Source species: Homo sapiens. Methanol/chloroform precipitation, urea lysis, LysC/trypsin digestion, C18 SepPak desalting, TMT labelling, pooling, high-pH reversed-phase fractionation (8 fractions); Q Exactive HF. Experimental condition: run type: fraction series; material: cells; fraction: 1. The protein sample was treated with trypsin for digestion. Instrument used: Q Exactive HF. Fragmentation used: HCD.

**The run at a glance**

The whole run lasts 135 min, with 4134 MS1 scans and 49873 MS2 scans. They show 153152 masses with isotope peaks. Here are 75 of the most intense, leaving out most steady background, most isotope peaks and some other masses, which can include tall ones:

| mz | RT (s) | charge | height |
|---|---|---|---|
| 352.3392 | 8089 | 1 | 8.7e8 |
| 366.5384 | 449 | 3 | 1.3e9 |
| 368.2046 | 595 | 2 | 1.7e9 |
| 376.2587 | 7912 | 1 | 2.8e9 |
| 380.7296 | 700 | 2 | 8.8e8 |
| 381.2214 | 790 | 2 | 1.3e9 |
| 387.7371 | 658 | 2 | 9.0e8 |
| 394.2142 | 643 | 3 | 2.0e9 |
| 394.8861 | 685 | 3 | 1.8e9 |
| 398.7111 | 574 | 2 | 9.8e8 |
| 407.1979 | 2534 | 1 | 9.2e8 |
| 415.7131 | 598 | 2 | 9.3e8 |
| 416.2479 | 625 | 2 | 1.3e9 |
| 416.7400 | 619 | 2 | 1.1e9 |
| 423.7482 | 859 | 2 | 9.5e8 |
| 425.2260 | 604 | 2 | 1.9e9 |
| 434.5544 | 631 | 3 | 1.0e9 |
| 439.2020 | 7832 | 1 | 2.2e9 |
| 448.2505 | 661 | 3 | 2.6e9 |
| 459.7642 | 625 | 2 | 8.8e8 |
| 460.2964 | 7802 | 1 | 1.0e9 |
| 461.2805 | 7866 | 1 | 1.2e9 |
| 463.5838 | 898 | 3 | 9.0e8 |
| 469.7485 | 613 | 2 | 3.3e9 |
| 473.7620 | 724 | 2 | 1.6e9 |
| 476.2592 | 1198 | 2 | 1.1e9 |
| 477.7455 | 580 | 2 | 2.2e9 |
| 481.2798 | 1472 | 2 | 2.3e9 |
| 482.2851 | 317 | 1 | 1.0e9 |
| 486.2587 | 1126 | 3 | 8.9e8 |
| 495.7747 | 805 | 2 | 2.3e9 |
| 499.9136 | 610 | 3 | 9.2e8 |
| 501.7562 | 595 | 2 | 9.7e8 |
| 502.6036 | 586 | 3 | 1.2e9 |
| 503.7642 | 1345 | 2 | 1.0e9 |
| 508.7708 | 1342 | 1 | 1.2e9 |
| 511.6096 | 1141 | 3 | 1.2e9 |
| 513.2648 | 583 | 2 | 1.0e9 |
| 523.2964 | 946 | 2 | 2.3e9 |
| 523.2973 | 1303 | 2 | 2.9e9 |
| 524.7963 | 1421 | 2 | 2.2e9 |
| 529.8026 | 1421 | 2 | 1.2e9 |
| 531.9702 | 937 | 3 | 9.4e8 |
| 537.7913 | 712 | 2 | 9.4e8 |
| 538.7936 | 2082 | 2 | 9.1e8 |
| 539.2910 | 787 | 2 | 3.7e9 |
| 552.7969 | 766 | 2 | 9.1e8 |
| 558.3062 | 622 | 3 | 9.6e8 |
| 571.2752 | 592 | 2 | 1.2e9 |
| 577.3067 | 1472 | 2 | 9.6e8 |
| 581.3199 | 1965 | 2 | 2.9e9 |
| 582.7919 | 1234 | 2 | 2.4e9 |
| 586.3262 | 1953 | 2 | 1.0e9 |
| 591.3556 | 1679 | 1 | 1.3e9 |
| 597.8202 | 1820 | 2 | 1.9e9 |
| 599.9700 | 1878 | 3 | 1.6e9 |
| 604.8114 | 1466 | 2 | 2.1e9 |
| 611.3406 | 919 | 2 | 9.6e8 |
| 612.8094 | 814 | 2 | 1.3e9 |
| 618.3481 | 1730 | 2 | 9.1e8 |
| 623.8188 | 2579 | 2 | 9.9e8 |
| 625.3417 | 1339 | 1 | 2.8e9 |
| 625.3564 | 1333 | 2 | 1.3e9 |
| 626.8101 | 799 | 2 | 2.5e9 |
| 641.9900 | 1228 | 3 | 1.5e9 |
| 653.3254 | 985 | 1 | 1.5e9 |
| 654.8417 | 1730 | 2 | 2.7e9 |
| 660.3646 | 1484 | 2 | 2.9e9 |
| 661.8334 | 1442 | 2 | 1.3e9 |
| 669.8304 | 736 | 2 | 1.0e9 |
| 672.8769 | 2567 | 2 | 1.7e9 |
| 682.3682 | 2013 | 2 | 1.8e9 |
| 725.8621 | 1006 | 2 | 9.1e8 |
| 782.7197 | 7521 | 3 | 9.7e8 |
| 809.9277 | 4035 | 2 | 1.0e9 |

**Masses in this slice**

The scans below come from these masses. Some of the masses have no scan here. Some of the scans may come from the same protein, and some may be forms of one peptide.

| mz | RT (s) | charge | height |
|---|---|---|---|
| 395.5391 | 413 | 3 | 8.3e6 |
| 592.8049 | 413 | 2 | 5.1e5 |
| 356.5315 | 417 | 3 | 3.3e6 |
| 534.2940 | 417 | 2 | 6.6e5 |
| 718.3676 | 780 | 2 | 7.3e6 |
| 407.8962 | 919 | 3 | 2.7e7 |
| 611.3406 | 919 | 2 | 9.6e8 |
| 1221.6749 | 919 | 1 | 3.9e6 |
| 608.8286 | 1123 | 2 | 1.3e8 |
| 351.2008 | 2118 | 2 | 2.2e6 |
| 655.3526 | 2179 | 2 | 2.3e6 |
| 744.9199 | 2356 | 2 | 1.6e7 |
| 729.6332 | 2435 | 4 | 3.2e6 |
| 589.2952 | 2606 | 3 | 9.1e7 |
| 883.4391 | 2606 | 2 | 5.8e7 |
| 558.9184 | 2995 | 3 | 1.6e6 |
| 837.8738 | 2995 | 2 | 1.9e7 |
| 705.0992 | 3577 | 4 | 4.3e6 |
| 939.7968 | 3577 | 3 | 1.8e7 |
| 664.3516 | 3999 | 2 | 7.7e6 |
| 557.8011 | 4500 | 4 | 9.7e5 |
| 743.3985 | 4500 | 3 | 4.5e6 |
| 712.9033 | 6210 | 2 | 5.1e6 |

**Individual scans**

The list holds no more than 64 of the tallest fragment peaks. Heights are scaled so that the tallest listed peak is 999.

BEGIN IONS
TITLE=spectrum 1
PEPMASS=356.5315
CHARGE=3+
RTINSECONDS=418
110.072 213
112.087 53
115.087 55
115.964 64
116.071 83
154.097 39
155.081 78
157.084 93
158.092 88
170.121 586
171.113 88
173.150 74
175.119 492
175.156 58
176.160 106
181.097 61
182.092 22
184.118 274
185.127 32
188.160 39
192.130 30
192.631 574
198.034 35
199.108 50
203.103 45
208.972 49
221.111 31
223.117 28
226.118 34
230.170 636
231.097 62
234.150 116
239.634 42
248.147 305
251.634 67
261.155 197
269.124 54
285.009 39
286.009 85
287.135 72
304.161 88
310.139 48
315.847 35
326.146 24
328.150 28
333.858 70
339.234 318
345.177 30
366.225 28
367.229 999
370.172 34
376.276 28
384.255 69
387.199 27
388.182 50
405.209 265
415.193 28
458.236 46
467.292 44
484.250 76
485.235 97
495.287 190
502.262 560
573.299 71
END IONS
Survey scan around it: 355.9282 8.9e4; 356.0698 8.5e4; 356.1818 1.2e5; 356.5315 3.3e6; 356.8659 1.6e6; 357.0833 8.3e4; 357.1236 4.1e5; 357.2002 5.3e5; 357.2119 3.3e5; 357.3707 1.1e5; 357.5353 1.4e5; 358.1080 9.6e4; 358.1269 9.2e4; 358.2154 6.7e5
Sequence: [TMT6plex]-HQAPTER
Conf.: 99%
Next best: -
Fragment assignments: 110.07 (Imm-H), 112.09 (Imm-R-NH3), 158.09 (y1-NH3), 171.11 (internal PT-CO), 175.12 (y1), 181.10 (internal PT-H2O), 184.12 (b1^2+), 199.11 (internal PT), 203.10 (internal TE-CO), 230.17 (cleaved tag), 231.10 (internal TE), 239.63 (b2-NH3^2+), 248.15 (b2^2+), 251.63 (y4^2+), 287.14 (y2-NH3), 304.16 (y2), 310.14 (internal PTE-H2O), 328.15 (internal PTE), 339.23 (a1), 367.23 (b1), 387.20 (y3-H2O), 388.18 (y3-NH3), 405.21 (y3), 467.29 (a2), 484.25 (y4-H2O), 485.24 (y4-NH3), 495.29 (b2), 502.26 (y4), 573.30 (y5)

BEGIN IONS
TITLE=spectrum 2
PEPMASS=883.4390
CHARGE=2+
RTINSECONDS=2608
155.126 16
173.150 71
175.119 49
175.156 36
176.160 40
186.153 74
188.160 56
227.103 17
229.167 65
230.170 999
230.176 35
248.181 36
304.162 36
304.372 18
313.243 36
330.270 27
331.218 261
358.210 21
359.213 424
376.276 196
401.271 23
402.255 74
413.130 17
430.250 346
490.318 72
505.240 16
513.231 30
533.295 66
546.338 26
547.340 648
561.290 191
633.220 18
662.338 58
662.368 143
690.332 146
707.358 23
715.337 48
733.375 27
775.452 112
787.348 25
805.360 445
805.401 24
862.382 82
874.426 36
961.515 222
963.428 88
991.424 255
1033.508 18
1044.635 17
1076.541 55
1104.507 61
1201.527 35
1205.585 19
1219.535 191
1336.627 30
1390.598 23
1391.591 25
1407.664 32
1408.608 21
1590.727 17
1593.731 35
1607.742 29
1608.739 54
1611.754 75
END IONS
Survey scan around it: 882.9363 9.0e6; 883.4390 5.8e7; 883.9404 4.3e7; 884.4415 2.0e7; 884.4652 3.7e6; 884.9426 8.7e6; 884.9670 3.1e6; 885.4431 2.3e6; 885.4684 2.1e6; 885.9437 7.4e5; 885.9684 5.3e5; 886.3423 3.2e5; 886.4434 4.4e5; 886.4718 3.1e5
Sequence: [TMT6plex]-EAMEDGEIDGNK[TMT6plex]
Conf.: 99%
Next best: -
Fragment assignments: 230.17 (cleaved tag), 331.22 (a1), 359.21 (b1), 376.28 (y1), 402.26 (a2), 430.25 (b2), 490.32 (y2), 533.30 (a3), 547.34 (y3), 561.29 (b3), 662.34 (a4), 662.37 (y4), 690.33 (b4), 775.45 (y5), 787.35 (b5-H2O), 805.36 (b5), 862.38 (b6), 874.43 (precursor-H2O^2+), 961.52 (y7), 963.43 (a7), 991.42 (b7), 1076.54 (y8), 1104.51 (b8), 1201.53 (b9-H2O), 1205.59 (y9), 1219.54 (b9), 1336.63 (y10), 1390.60 (b11), 1391.59 (b11 isotope), 1407.66 (y11)

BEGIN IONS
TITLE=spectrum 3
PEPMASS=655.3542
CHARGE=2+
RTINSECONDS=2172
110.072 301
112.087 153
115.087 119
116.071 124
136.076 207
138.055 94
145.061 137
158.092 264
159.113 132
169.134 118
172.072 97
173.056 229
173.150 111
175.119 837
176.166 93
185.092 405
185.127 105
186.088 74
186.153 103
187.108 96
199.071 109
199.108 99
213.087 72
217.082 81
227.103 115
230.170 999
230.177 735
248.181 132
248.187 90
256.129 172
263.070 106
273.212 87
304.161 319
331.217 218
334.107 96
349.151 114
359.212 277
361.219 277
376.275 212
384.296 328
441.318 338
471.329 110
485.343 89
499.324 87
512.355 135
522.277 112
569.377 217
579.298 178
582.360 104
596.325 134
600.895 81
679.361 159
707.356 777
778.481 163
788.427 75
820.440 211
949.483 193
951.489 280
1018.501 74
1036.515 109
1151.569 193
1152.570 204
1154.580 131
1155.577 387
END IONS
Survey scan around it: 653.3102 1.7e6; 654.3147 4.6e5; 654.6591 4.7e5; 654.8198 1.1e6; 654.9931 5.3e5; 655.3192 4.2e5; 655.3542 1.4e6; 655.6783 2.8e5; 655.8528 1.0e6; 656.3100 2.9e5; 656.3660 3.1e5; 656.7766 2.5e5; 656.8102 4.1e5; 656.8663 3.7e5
Sequence: [TMT6plex]-EYGQIESVR
Conf.: 99%
Next best: -
Fragment assignments: 112.09 (Imm-R-NH3), 136.08 (Imm-Y), 158.09 (y1-NH3), 175.12 (y1), 230.17 (cleaved tag), 331.22 (a1), 349.15 (internal YGQ), 359.21 (b1), 361.22 (y3), 522.28 (b2), 579.30 (b3), 679.36 (a4), 707.36 (b4), 788.43 (y7), 820.44 (b5), 949.48 (b6), 951.49 (y8), 1018.50 (b7-H2O), 1036.52 (b7)

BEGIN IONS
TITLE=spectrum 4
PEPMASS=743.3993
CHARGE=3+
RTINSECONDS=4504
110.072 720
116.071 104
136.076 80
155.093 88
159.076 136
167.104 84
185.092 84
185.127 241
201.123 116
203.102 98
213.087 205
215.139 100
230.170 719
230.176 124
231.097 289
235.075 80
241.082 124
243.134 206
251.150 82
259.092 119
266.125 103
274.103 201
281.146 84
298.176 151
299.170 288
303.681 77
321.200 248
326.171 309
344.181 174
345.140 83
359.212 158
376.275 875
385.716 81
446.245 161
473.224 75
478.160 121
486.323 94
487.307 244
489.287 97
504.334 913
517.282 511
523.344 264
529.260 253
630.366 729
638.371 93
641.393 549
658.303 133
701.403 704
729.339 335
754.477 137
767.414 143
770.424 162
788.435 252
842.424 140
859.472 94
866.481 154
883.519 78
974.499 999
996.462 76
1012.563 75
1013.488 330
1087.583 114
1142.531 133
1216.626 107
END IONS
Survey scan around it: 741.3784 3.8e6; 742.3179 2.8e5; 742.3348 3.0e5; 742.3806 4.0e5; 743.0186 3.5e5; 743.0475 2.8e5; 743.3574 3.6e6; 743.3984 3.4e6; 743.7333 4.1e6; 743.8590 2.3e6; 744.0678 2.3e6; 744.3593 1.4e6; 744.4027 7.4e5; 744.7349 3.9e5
Sequence: [TMT6plex]-ESALASADLEEEIHQK[TMT6plex]
Conf.: 99%
Next best: -
Fragment assignments: 110.07 (Imm-H), 159.08 (internal SA), 185.13 (internal AL), 215.14 (internal LE-CO), 230.17 (cleaved tag), 231.10 (internal EE-CO), 241.08 (internal EE-H2O), 243.13 (internal LE), 251.15 (internal IH), 259.09 (internal EE), 266.13 (internal HQ), 274.10 (internal SAD), 321.20 (y3^2+), 345.14 (internal ASAD), 359.21 (b1), 376.28 (y1), 446.25 (b2), 486.32 (y2-H2O), 487.31 (y2-NH3), 489.29 (a3), 504.33 (y2), 517.28 (b3), 630.37 (b4), 641.39 (y3), 701.40 (b5), 754.48 (y4), 770.42 (b6-H2O), 788.44 (b6), 859.47 (b7), 883.52 (y5), 974.50 (b8), 1012.56 (y6), 1087.58 (b9), 1216.63 (b10)

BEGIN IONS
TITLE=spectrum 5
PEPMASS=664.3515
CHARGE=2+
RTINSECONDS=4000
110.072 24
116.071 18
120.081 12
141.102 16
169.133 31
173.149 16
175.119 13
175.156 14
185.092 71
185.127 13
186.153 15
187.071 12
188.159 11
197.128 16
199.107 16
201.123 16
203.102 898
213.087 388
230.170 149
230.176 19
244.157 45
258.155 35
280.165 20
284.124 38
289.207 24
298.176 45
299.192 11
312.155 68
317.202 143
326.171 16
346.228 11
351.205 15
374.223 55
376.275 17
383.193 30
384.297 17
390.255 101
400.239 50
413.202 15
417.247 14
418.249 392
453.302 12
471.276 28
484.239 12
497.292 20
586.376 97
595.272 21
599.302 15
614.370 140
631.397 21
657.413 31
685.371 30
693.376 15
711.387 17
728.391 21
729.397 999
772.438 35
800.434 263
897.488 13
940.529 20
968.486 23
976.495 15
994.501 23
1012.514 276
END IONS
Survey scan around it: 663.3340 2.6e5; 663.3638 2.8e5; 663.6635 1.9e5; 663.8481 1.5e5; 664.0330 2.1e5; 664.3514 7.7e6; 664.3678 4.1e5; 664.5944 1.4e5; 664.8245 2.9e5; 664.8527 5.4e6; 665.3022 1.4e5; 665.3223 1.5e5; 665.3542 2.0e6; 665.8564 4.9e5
Sequence: [TMT6plex]-STPVDAPDIPS
Conf.: 99%
Next best: -
Fragment assignments: 169.13 (internal PV-CO), 185.09 (y2-H2O), 187.07 (internal DA), 197.13 (internal PV), 199.11 (internal TP), 203.10 (y2), 213.09 (internal PD), 230.17 (cleaved tag), 284.12 (internal DAP), 289.21 (a1), 298.18 (y3-H2O), 312.16 (internal PVD), 317.20 (b1), 326.17 (internal PDI), 383.19 (internal PVDA), 390.26 (a2), 400.24 (b2-H2O), 413.20 (y4-H2O), 418.25 (b2), 497.29 (b3-H2O), 586.38 (a4), 595.27 (internal PVDAPD), 599.30 (y6), 614.37 (b4), 711.39 (b5-H2O), 729.40 (b5), 772.44 (a6), 800.43 (b6), 897.49 (b7), 994.50 (b8-H2O), 1012.51 (b8)

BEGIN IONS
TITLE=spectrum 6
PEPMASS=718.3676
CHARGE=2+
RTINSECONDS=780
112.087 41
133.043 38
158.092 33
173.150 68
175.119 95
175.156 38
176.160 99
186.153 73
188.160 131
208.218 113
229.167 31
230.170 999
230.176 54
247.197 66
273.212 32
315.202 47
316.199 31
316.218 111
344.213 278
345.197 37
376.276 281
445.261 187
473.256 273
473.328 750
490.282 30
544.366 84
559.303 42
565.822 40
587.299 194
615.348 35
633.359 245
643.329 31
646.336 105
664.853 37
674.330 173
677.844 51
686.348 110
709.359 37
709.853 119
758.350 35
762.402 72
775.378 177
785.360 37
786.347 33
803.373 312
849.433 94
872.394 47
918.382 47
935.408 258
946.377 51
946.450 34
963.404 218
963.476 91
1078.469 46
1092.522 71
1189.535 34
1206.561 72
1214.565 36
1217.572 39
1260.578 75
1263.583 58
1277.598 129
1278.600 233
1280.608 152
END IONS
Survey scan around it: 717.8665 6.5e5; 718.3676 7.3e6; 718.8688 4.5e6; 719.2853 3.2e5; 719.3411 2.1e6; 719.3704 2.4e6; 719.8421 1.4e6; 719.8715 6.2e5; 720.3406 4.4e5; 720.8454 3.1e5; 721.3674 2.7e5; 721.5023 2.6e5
Sequence: [TMT6plex]-NENSEC[Carbamidomethyl]PK[TMT6plex]
Conf.: 99%
Next best: -
Fragment assignments: 133.04 (Imm-C(cam)), 230.17 (cleaved tag), 316.22 (a1), 344.21 (b1), 376.28 (y1), 445.26 (a2), 473.26 (b2), 473.33 (y2), 559.30 (a3), 587.30 (b3), 615.35 (y3-H2O), 633.36 (y3), 646.34 (a4), 674.33 (b4), 709.36 (precursor-H2O^2+), 709.85 (precursor-NH3^2+), 762.40 (y4), 775.38 (a5), 785.36 (b5-H2O), 786.35 (b5-NH3), 803.37 (b5), 849.43 (y5), 935.41 (a6), 946.38 (b6-NH3), 946.45 (y6-NH3), 963.40 (b6), 963.48 (y6), 1092.52 (y7)

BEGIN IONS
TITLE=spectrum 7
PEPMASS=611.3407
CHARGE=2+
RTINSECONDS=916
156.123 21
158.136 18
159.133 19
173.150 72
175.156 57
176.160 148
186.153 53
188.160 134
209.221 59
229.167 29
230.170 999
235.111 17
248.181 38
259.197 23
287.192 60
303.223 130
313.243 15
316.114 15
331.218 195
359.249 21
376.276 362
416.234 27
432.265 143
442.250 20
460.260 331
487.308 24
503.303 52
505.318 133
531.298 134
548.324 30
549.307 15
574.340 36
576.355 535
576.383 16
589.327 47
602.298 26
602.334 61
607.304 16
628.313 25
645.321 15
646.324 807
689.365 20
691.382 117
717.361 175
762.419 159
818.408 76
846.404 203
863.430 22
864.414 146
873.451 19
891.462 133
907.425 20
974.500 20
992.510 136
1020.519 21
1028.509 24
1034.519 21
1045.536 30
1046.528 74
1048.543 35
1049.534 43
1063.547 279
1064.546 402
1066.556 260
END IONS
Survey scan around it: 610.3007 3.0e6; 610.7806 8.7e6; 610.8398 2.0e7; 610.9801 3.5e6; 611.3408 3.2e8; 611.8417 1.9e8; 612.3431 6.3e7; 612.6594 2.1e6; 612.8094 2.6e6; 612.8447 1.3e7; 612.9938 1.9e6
Sequence: [TMT6plex]-TEADAEK[TMT6plex]
Conf.: 99%
Next best: -
Fragment assignments: 230.17 (cleaved tag), 303.22 (a1), 316.11 (internal EAD), 331.22 (b1), 359.25 (y1-NH3), 376.28 (y1), 432.27 (a2), 442.25 (b2-H2O), 460.26 (b2), 487.31 (y2-H2O), 503.30 (a3), 505.32 (y2), 531.30 (b3), 576.36 (y3), 602.33 (precursor-H2O^2+), 628.31 (b4-H2O), 646.32 (b4), 689.37 (a5), 691.38 (y4), 717.36 (b5), 762.42 (y5), 818.41 (a6), 846.40 (b6), 873.45 (y6-H2O), 891.46 (y6)

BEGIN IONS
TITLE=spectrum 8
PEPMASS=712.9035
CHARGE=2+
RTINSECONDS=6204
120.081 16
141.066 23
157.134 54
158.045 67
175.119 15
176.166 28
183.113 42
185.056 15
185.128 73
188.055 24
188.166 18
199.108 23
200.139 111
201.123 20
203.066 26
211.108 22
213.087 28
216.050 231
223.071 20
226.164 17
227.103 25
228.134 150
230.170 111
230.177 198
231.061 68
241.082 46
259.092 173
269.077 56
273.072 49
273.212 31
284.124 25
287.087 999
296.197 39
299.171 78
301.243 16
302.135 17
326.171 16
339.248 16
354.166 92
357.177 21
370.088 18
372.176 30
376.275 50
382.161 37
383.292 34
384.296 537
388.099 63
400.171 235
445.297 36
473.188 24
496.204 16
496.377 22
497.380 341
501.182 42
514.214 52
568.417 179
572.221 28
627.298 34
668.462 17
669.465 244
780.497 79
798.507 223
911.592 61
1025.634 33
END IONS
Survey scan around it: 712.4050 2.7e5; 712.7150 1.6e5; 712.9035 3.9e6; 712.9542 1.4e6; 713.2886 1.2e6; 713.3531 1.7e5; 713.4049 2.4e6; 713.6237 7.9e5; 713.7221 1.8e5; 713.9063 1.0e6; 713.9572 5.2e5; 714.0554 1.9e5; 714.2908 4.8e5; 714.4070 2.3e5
Sequence: unassigned

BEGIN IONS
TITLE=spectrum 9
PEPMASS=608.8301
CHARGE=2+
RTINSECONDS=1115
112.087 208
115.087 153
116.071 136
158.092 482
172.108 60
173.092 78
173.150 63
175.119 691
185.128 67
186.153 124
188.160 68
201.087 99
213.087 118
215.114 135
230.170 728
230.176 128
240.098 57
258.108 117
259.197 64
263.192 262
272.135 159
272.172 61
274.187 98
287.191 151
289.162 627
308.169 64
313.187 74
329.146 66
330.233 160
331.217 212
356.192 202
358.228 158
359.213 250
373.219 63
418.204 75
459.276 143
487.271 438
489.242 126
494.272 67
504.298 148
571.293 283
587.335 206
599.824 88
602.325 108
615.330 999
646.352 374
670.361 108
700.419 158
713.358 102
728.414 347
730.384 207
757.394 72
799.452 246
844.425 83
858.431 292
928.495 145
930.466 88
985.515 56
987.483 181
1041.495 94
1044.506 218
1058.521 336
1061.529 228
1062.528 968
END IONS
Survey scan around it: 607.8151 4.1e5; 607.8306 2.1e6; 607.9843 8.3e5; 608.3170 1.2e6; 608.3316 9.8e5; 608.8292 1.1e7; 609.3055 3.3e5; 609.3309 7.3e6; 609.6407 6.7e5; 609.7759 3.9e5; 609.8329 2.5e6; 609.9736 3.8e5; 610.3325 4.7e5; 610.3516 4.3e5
Sequence: [TMT6plex]-GAEQLAEGGR
Conf.: 99%
Next best: -
Fragment assignments: 112.09 (Imm-R-NH3), 158.09 (y1-NH3), 173.09 (internal AE-CO), 175.12 (y1), 185.13 (internal LA), 201.09 (internal AE), 215.11 (y2-NH3), 230.17 (cleaved tag), 240.10 (internal EQ-H2O), 258.11 (internal EQ), 259.20 (a1), 272.14 (y3-NH3), 287.19 (b1), 289.16 (y3), 313.19 (internal QLA), 329.15 (internal AEQ), 330.23 (a2), 358.23 (b2), 418.20 (y4), 459.28 (a3), 487.27 (b3), 489.24 (y5), 587.34 (a4), 599.82 (precursor-H2O^2+), 602.33 (y6), 615.33 (b4), 700.42 (a5), 713.36 (y7-NH3), 728.41 (b5), 730.38 (y7), 799.45 (b6), 928.50 (b7), 930.47 (y9), 985.52 (b8)

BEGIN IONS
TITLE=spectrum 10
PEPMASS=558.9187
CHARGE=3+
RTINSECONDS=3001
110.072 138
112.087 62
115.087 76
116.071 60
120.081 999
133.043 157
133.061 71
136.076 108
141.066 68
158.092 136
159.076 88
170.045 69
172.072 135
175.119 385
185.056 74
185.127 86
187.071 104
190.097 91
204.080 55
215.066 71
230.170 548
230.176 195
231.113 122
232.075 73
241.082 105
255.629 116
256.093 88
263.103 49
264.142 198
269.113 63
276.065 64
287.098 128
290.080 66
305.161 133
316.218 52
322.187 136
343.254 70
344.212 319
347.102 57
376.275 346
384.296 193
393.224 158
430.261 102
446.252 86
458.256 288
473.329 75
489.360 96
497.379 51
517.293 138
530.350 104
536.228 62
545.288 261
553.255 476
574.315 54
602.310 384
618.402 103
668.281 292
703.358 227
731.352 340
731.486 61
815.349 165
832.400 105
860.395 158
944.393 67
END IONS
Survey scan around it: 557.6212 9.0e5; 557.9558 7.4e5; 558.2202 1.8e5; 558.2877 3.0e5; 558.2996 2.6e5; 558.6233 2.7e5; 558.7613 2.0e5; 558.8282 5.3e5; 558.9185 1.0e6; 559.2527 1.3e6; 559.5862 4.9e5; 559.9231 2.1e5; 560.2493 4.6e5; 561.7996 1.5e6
Sequence: [TMT6plex]-NNSGEEFDC[Carbamidomethyl]AFR
Conf.: 99%
Next best: -
Fragment assignments: 112.09 (Imm-R-NH3), 120.08 (Imm-F), 133.04 (Imm-C(cam)), 158.09 (y1-NH3), 159.08 (internal GE-CO), 175.12 (y1), 187.07 (internal GE), 204.08 (internal C[Carbamidomethyl]A-CO), 230.17 (cleaved tag), 232.08 (internal C[Carbamidomethyl]A), 263.10 (internal FD), 276.07 (internal DC[Carbamidomethyl]), 305.16 (y2-NH3), 316.22 (a1), 322.19 (y2), 344.21 (b1), 347.10 (internal DC[Carbamidomethyl]A), 393.22 (y3), 430.26 (a2), 458.26 (b2), 517.29 (a3), 536.23 (y4-NH3), 545.29 (b3), 553.26 (y4), 574.32 (a4), 602.31 (b4), 668.28 (y5), 703.36 (a5), 731.35 (b5), 815.35 (y6), 832.40 (a6), 860.40 (b6), 944.39 (y7)

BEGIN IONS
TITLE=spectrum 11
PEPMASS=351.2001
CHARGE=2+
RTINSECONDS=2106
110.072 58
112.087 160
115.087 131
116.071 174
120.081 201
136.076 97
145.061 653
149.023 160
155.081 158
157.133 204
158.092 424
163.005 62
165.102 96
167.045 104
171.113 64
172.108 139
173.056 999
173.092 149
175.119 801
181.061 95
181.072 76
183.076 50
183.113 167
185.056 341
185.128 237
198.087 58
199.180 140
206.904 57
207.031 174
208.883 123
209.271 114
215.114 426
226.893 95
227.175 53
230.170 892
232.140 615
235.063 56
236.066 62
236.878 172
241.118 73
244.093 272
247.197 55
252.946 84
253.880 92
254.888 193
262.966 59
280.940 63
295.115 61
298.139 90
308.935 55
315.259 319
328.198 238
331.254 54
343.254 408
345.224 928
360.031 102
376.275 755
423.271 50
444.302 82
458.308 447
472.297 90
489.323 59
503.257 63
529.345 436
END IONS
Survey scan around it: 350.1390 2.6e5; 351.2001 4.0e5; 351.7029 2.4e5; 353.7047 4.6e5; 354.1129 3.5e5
Sequence: unassigned

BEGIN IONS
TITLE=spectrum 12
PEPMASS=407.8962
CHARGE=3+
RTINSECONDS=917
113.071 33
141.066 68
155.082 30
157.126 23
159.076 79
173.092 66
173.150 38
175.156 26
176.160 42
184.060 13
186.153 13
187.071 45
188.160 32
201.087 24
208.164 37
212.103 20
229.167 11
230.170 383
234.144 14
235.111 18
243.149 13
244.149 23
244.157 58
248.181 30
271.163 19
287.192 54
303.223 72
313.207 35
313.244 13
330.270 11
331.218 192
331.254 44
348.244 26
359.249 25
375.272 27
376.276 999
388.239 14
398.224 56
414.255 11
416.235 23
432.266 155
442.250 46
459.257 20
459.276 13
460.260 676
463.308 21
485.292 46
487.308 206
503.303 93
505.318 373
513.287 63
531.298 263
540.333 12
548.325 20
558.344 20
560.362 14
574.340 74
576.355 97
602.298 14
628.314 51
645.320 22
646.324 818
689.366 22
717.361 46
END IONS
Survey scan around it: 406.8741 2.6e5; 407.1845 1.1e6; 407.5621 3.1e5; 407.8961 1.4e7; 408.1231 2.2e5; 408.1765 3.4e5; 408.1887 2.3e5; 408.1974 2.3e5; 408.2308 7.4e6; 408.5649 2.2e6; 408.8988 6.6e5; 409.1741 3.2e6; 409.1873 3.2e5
Same neutral mass as scan 7, in a different charge state and at about the same time. Recurring here: scan 7's b1, b2, b3, b4, b5, y1, y2 and y3.
Sequence: [TMT6plex]-TEADAEK[TMT6plex]
Conf.: 99%
Next best: -
Fragment assignments: 159.08 (internal AD-CO), 173.09 (internal EA-CO), 187.07 (internal AD), 201.09 (internal EA), 230.17 (cleaved tag), 244.16 (y2-H2O^2+), 303.22 (a1), 331.22 (b1), 359.25 (y1-NH3), 376.28 (y1), 432.27 (a2), 442.25 (b2-H2O), 460.26 (b2), 487.31 (y2-H2O), 503.30 (a3), 505.32 (y2), 513.29 (b3-H2O), 531.30 (b3), 558.34 (y3-H2O), 576.36 (y3), 628.31 (b4-H2O), 646.32 (b4), 689.37 (a5), 717.36 (b5)

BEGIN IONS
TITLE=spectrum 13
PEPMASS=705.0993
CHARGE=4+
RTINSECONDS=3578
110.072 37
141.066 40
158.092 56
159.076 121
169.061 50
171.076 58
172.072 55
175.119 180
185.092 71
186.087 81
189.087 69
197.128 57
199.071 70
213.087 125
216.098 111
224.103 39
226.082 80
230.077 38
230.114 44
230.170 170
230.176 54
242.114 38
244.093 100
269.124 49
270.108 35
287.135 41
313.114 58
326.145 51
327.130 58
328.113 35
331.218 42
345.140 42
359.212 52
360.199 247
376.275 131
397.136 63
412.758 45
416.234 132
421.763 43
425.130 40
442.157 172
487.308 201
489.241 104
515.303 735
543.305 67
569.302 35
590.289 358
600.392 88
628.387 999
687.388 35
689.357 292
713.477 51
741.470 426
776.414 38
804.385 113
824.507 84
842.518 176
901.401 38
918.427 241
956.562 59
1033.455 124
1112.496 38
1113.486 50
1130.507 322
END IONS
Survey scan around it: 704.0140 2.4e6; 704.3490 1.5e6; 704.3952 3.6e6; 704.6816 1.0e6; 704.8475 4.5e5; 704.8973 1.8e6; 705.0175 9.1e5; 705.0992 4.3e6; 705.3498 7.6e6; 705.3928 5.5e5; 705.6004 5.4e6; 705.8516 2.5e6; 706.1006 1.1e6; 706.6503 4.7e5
Sequence: [TMT6plex]-EGVILTNESAASTGQPDNDVTEGQR
Conf.: 99%
Next best: -
Fragment assignments: 141.07 (internal SA-H2O), 158.09 (y1-NH3), 159.08 (internal SA), 171.08 (internal ST-H2O), 175.12 (y1), 185.09 (internal PD-CO), 186.09 (internal GQ), 189.09 (internal ST), 213.09 (internal PD), 216.10 (internal TN), 226.08 (internal NE-H2O), 230.08 (internal DN), 230.11 (internal SAA), 230.17 (cleaved tag), 244.09 (internal NE), 287.14 (y5-NH3^2+), 327.13 (internal PDN), 331.22 (a1), 345.14 (internal TNE), 359.21 (b1), 360.20 (y3), 416.23 (b2), 442.16 (internal PDND), 487.31 (a3), 489.24 (y4), 515.30 (b3), 590.29 (y5), 600.39 (a4), 628.39 (b4), 689.36 (y6), 713.48 (a5), 741.47 (b5), 804.39 (y7), 824.51 (b6-H2O), 842.52 (b6), 901.40 (y8-NH3), 918.43 (y8), 956.56 (b7), 1033.46 (y9), 1112.50 (y10-H2O), 1113.49 (y10-NH3), 1130.51 (y10)

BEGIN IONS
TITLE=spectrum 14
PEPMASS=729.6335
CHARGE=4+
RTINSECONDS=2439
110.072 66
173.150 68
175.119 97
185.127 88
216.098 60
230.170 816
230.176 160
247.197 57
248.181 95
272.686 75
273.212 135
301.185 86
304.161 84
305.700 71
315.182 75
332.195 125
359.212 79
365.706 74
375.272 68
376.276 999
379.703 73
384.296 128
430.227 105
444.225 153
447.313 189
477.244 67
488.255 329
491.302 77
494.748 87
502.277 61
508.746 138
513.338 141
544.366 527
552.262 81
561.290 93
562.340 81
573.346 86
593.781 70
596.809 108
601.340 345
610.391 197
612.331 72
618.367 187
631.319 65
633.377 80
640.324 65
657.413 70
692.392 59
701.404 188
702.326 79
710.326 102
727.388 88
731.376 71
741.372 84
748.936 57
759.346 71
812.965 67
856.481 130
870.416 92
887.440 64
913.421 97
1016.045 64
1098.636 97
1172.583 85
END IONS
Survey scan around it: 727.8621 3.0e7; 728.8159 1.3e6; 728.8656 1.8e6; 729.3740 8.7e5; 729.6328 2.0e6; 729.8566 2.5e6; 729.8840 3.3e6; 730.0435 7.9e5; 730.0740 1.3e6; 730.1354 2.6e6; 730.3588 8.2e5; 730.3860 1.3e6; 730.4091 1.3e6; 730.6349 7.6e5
Sequence: [TMT6plex]-RNEEEESTSQIERPLSQEPAK[TMT6plex]
Conf.: 99%
Next best: -
Fragment assignments: 230.17 (cleaved tag), 272.69 (y3^2+), 315.18 (b3^2+), 376.28 (y1), 379.70 (b4^2+), 430.23 (internal TSQI), 444.23 (b5^2+), 447.31 (y2), 508.75 (b6^2+), 544.37 (y3), 552.26 (b7^2+), 593.78 (b8-H2O^2+), 612.33 (b3-NH3), 692.39 (y10^2+), 710.33 (b10^2+), 741.37 (b4-NH3), 748.94 (y11^2+), 812.97 (y12^2+), 856.48 (y13^2+), 870.42 (b5-NH3), 887.44 (b5), 1098.64 (y8)

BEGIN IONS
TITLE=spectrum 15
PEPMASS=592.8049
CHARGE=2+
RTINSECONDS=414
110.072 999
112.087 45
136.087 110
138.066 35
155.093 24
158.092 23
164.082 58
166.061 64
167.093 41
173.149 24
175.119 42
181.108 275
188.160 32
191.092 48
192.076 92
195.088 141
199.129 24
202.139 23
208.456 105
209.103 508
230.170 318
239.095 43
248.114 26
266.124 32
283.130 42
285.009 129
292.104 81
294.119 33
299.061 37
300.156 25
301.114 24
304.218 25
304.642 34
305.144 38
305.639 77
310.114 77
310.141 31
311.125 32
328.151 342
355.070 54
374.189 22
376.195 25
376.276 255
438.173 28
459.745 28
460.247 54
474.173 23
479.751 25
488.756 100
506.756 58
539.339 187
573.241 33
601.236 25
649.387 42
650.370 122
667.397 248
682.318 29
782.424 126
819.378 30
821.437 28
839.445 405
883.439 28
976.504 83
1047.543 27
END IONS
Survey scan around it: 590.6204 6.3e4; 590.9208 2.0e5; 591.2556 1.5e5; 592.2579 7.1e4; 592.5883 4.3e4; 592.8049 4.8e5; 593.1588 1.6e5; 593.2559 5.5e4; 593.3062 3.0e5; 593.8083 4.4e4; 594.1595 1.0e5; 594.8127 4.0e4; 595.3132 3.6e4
Sequence: HAHGDQYK[TMT6plex]
Conf.: 99%
Next best: -
Fragment assignments: 110.07 (Imm-H), 167.09 (internal HG-CO), 181.11 (a2), 191.09 (b2-H2O), 195.09 (internal HG), 209.10 (b2), 230.17 (cleaved tag), 266.12 (internal AHG), 301.11 (internal GDQ), 310.11 (internal HGD), 328.15 (b3-H2O), 376.28 (y1), 438.17 (internal HGDQ), 479.75 (y6-H2O^2+), 488.76 (y6^2+), 539.34 (y2), 649.39 (y3-H2O), 650.37 (y3-NH3), 667.40 (y3), 782.42 (y4), 821.44 (y5-H2O), 839.45 (y5), 976.50 (y6), 1047.54 (y7)

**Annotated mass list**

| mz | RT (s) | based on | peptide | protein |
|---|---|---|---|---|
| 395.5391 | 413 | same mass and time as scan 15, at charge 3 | HAHGDQYK[TMT6plex] | IDH2 |
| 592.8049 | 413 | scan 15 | HAHGDQYK[TMT6plex] | IDH2 |
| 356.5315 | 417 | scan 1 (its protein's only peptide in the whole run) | [TMT6plex]-HQAPTER | KAT7 (rests on one peptide) |
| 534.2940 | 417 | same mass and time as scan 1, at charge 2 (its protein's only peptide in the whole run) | [TMT6plex]-HQAPTER | KAT7 (rests on one peptide) |
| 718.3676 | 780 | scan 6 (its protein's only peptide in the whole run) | [TMT6plex]-NENSEC[Carbamidomethyl]PK[TMT6plex] | RBM28 (rests on one peptide) |
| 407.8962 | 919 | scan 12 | [TMT6plex]-TEADAEK[TMT6plex] | NCL |
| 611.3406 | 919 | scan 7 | [TMT6plex]-TEADAEK[TMT6plex] | NCL |
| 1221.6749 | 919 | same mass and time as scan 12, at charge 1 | [TMT6plex]-TEADAEK[TMT6plex] | NCL |
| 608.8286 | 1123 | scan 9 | [TMT6plex]-GAEQLAEGGR | NSUN2 |
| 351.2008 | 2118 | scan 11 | not assigned | - |
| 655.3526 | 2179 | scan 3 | [TMT6plex]-EYGQIESVR | RBM34 |
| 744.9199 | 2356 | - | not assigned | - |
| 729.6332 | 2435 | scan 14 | [TMT6plex]-RNEEEESTSQIERPLSQEPAK[TMT6plex] | RBM34 |
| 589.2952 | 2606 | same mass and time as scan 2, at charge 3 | [TMT6plex]-EAMEDGEIDGNK[TMT6plex] | NCL |
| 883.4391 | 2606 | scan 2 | [TMT6plex]-EAMEDGEIDGNK[TMT6plex] | NCL |
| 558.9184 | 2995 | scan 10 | [TMT6plex]-NNSGEEFDC[Carbamidomethyl]AFR | NSUN2 |
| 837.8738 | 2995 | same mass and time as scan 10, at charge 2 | [TMT6plex]-NNSGEEFDC[Carbamidomethyl]AFR | NSUN2 |
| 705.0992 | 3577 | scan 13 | [TMT6plex]-EGVILTNESAASTGQPDNDVTEGQR | NSUN2 |
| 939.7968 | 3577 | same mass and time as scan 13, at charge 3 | [TMT6plex]-EGVILTNESAASTGQPDNDVTEGQR | NSUN2 |
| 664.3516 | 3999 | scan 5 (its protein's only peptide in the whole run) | [TMT6plex]-STPVDAPDIPS | HSD17B14 (rests on one peptide) |
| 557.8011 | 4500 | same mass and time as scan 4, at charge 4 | [TMT6plex]-ESALASADLEEEIHQK[TMT6plex] | RBM34 |
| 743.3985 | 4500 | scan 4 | [TMT6plex]-ESALASADLEEEIHQK[TMT6plex] | RBM34 |
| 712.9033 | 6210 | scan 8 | not assigned | - |

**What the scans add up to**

- Scans 2, 7 and 12: 2 peptides of Nucleolin (NCL, P19338). These scans cover residues 438-444 and 628-639 of its 710 residues.
- Scans 3, 4 and 14: 3 peptides of RNA-binding protein 34 (RBM34, P42696). These scans cover residues 84-104, 123-138 and 207-215 of its 430 residues.
- Scans 9, 10 and 13: 3 peptides of RNA cytosine C(5)-methyltransferase NSUN2 (NSUN2, Q08J23). These scans cover residues 306-315, 591-602 and 713-737 of its 767 residues.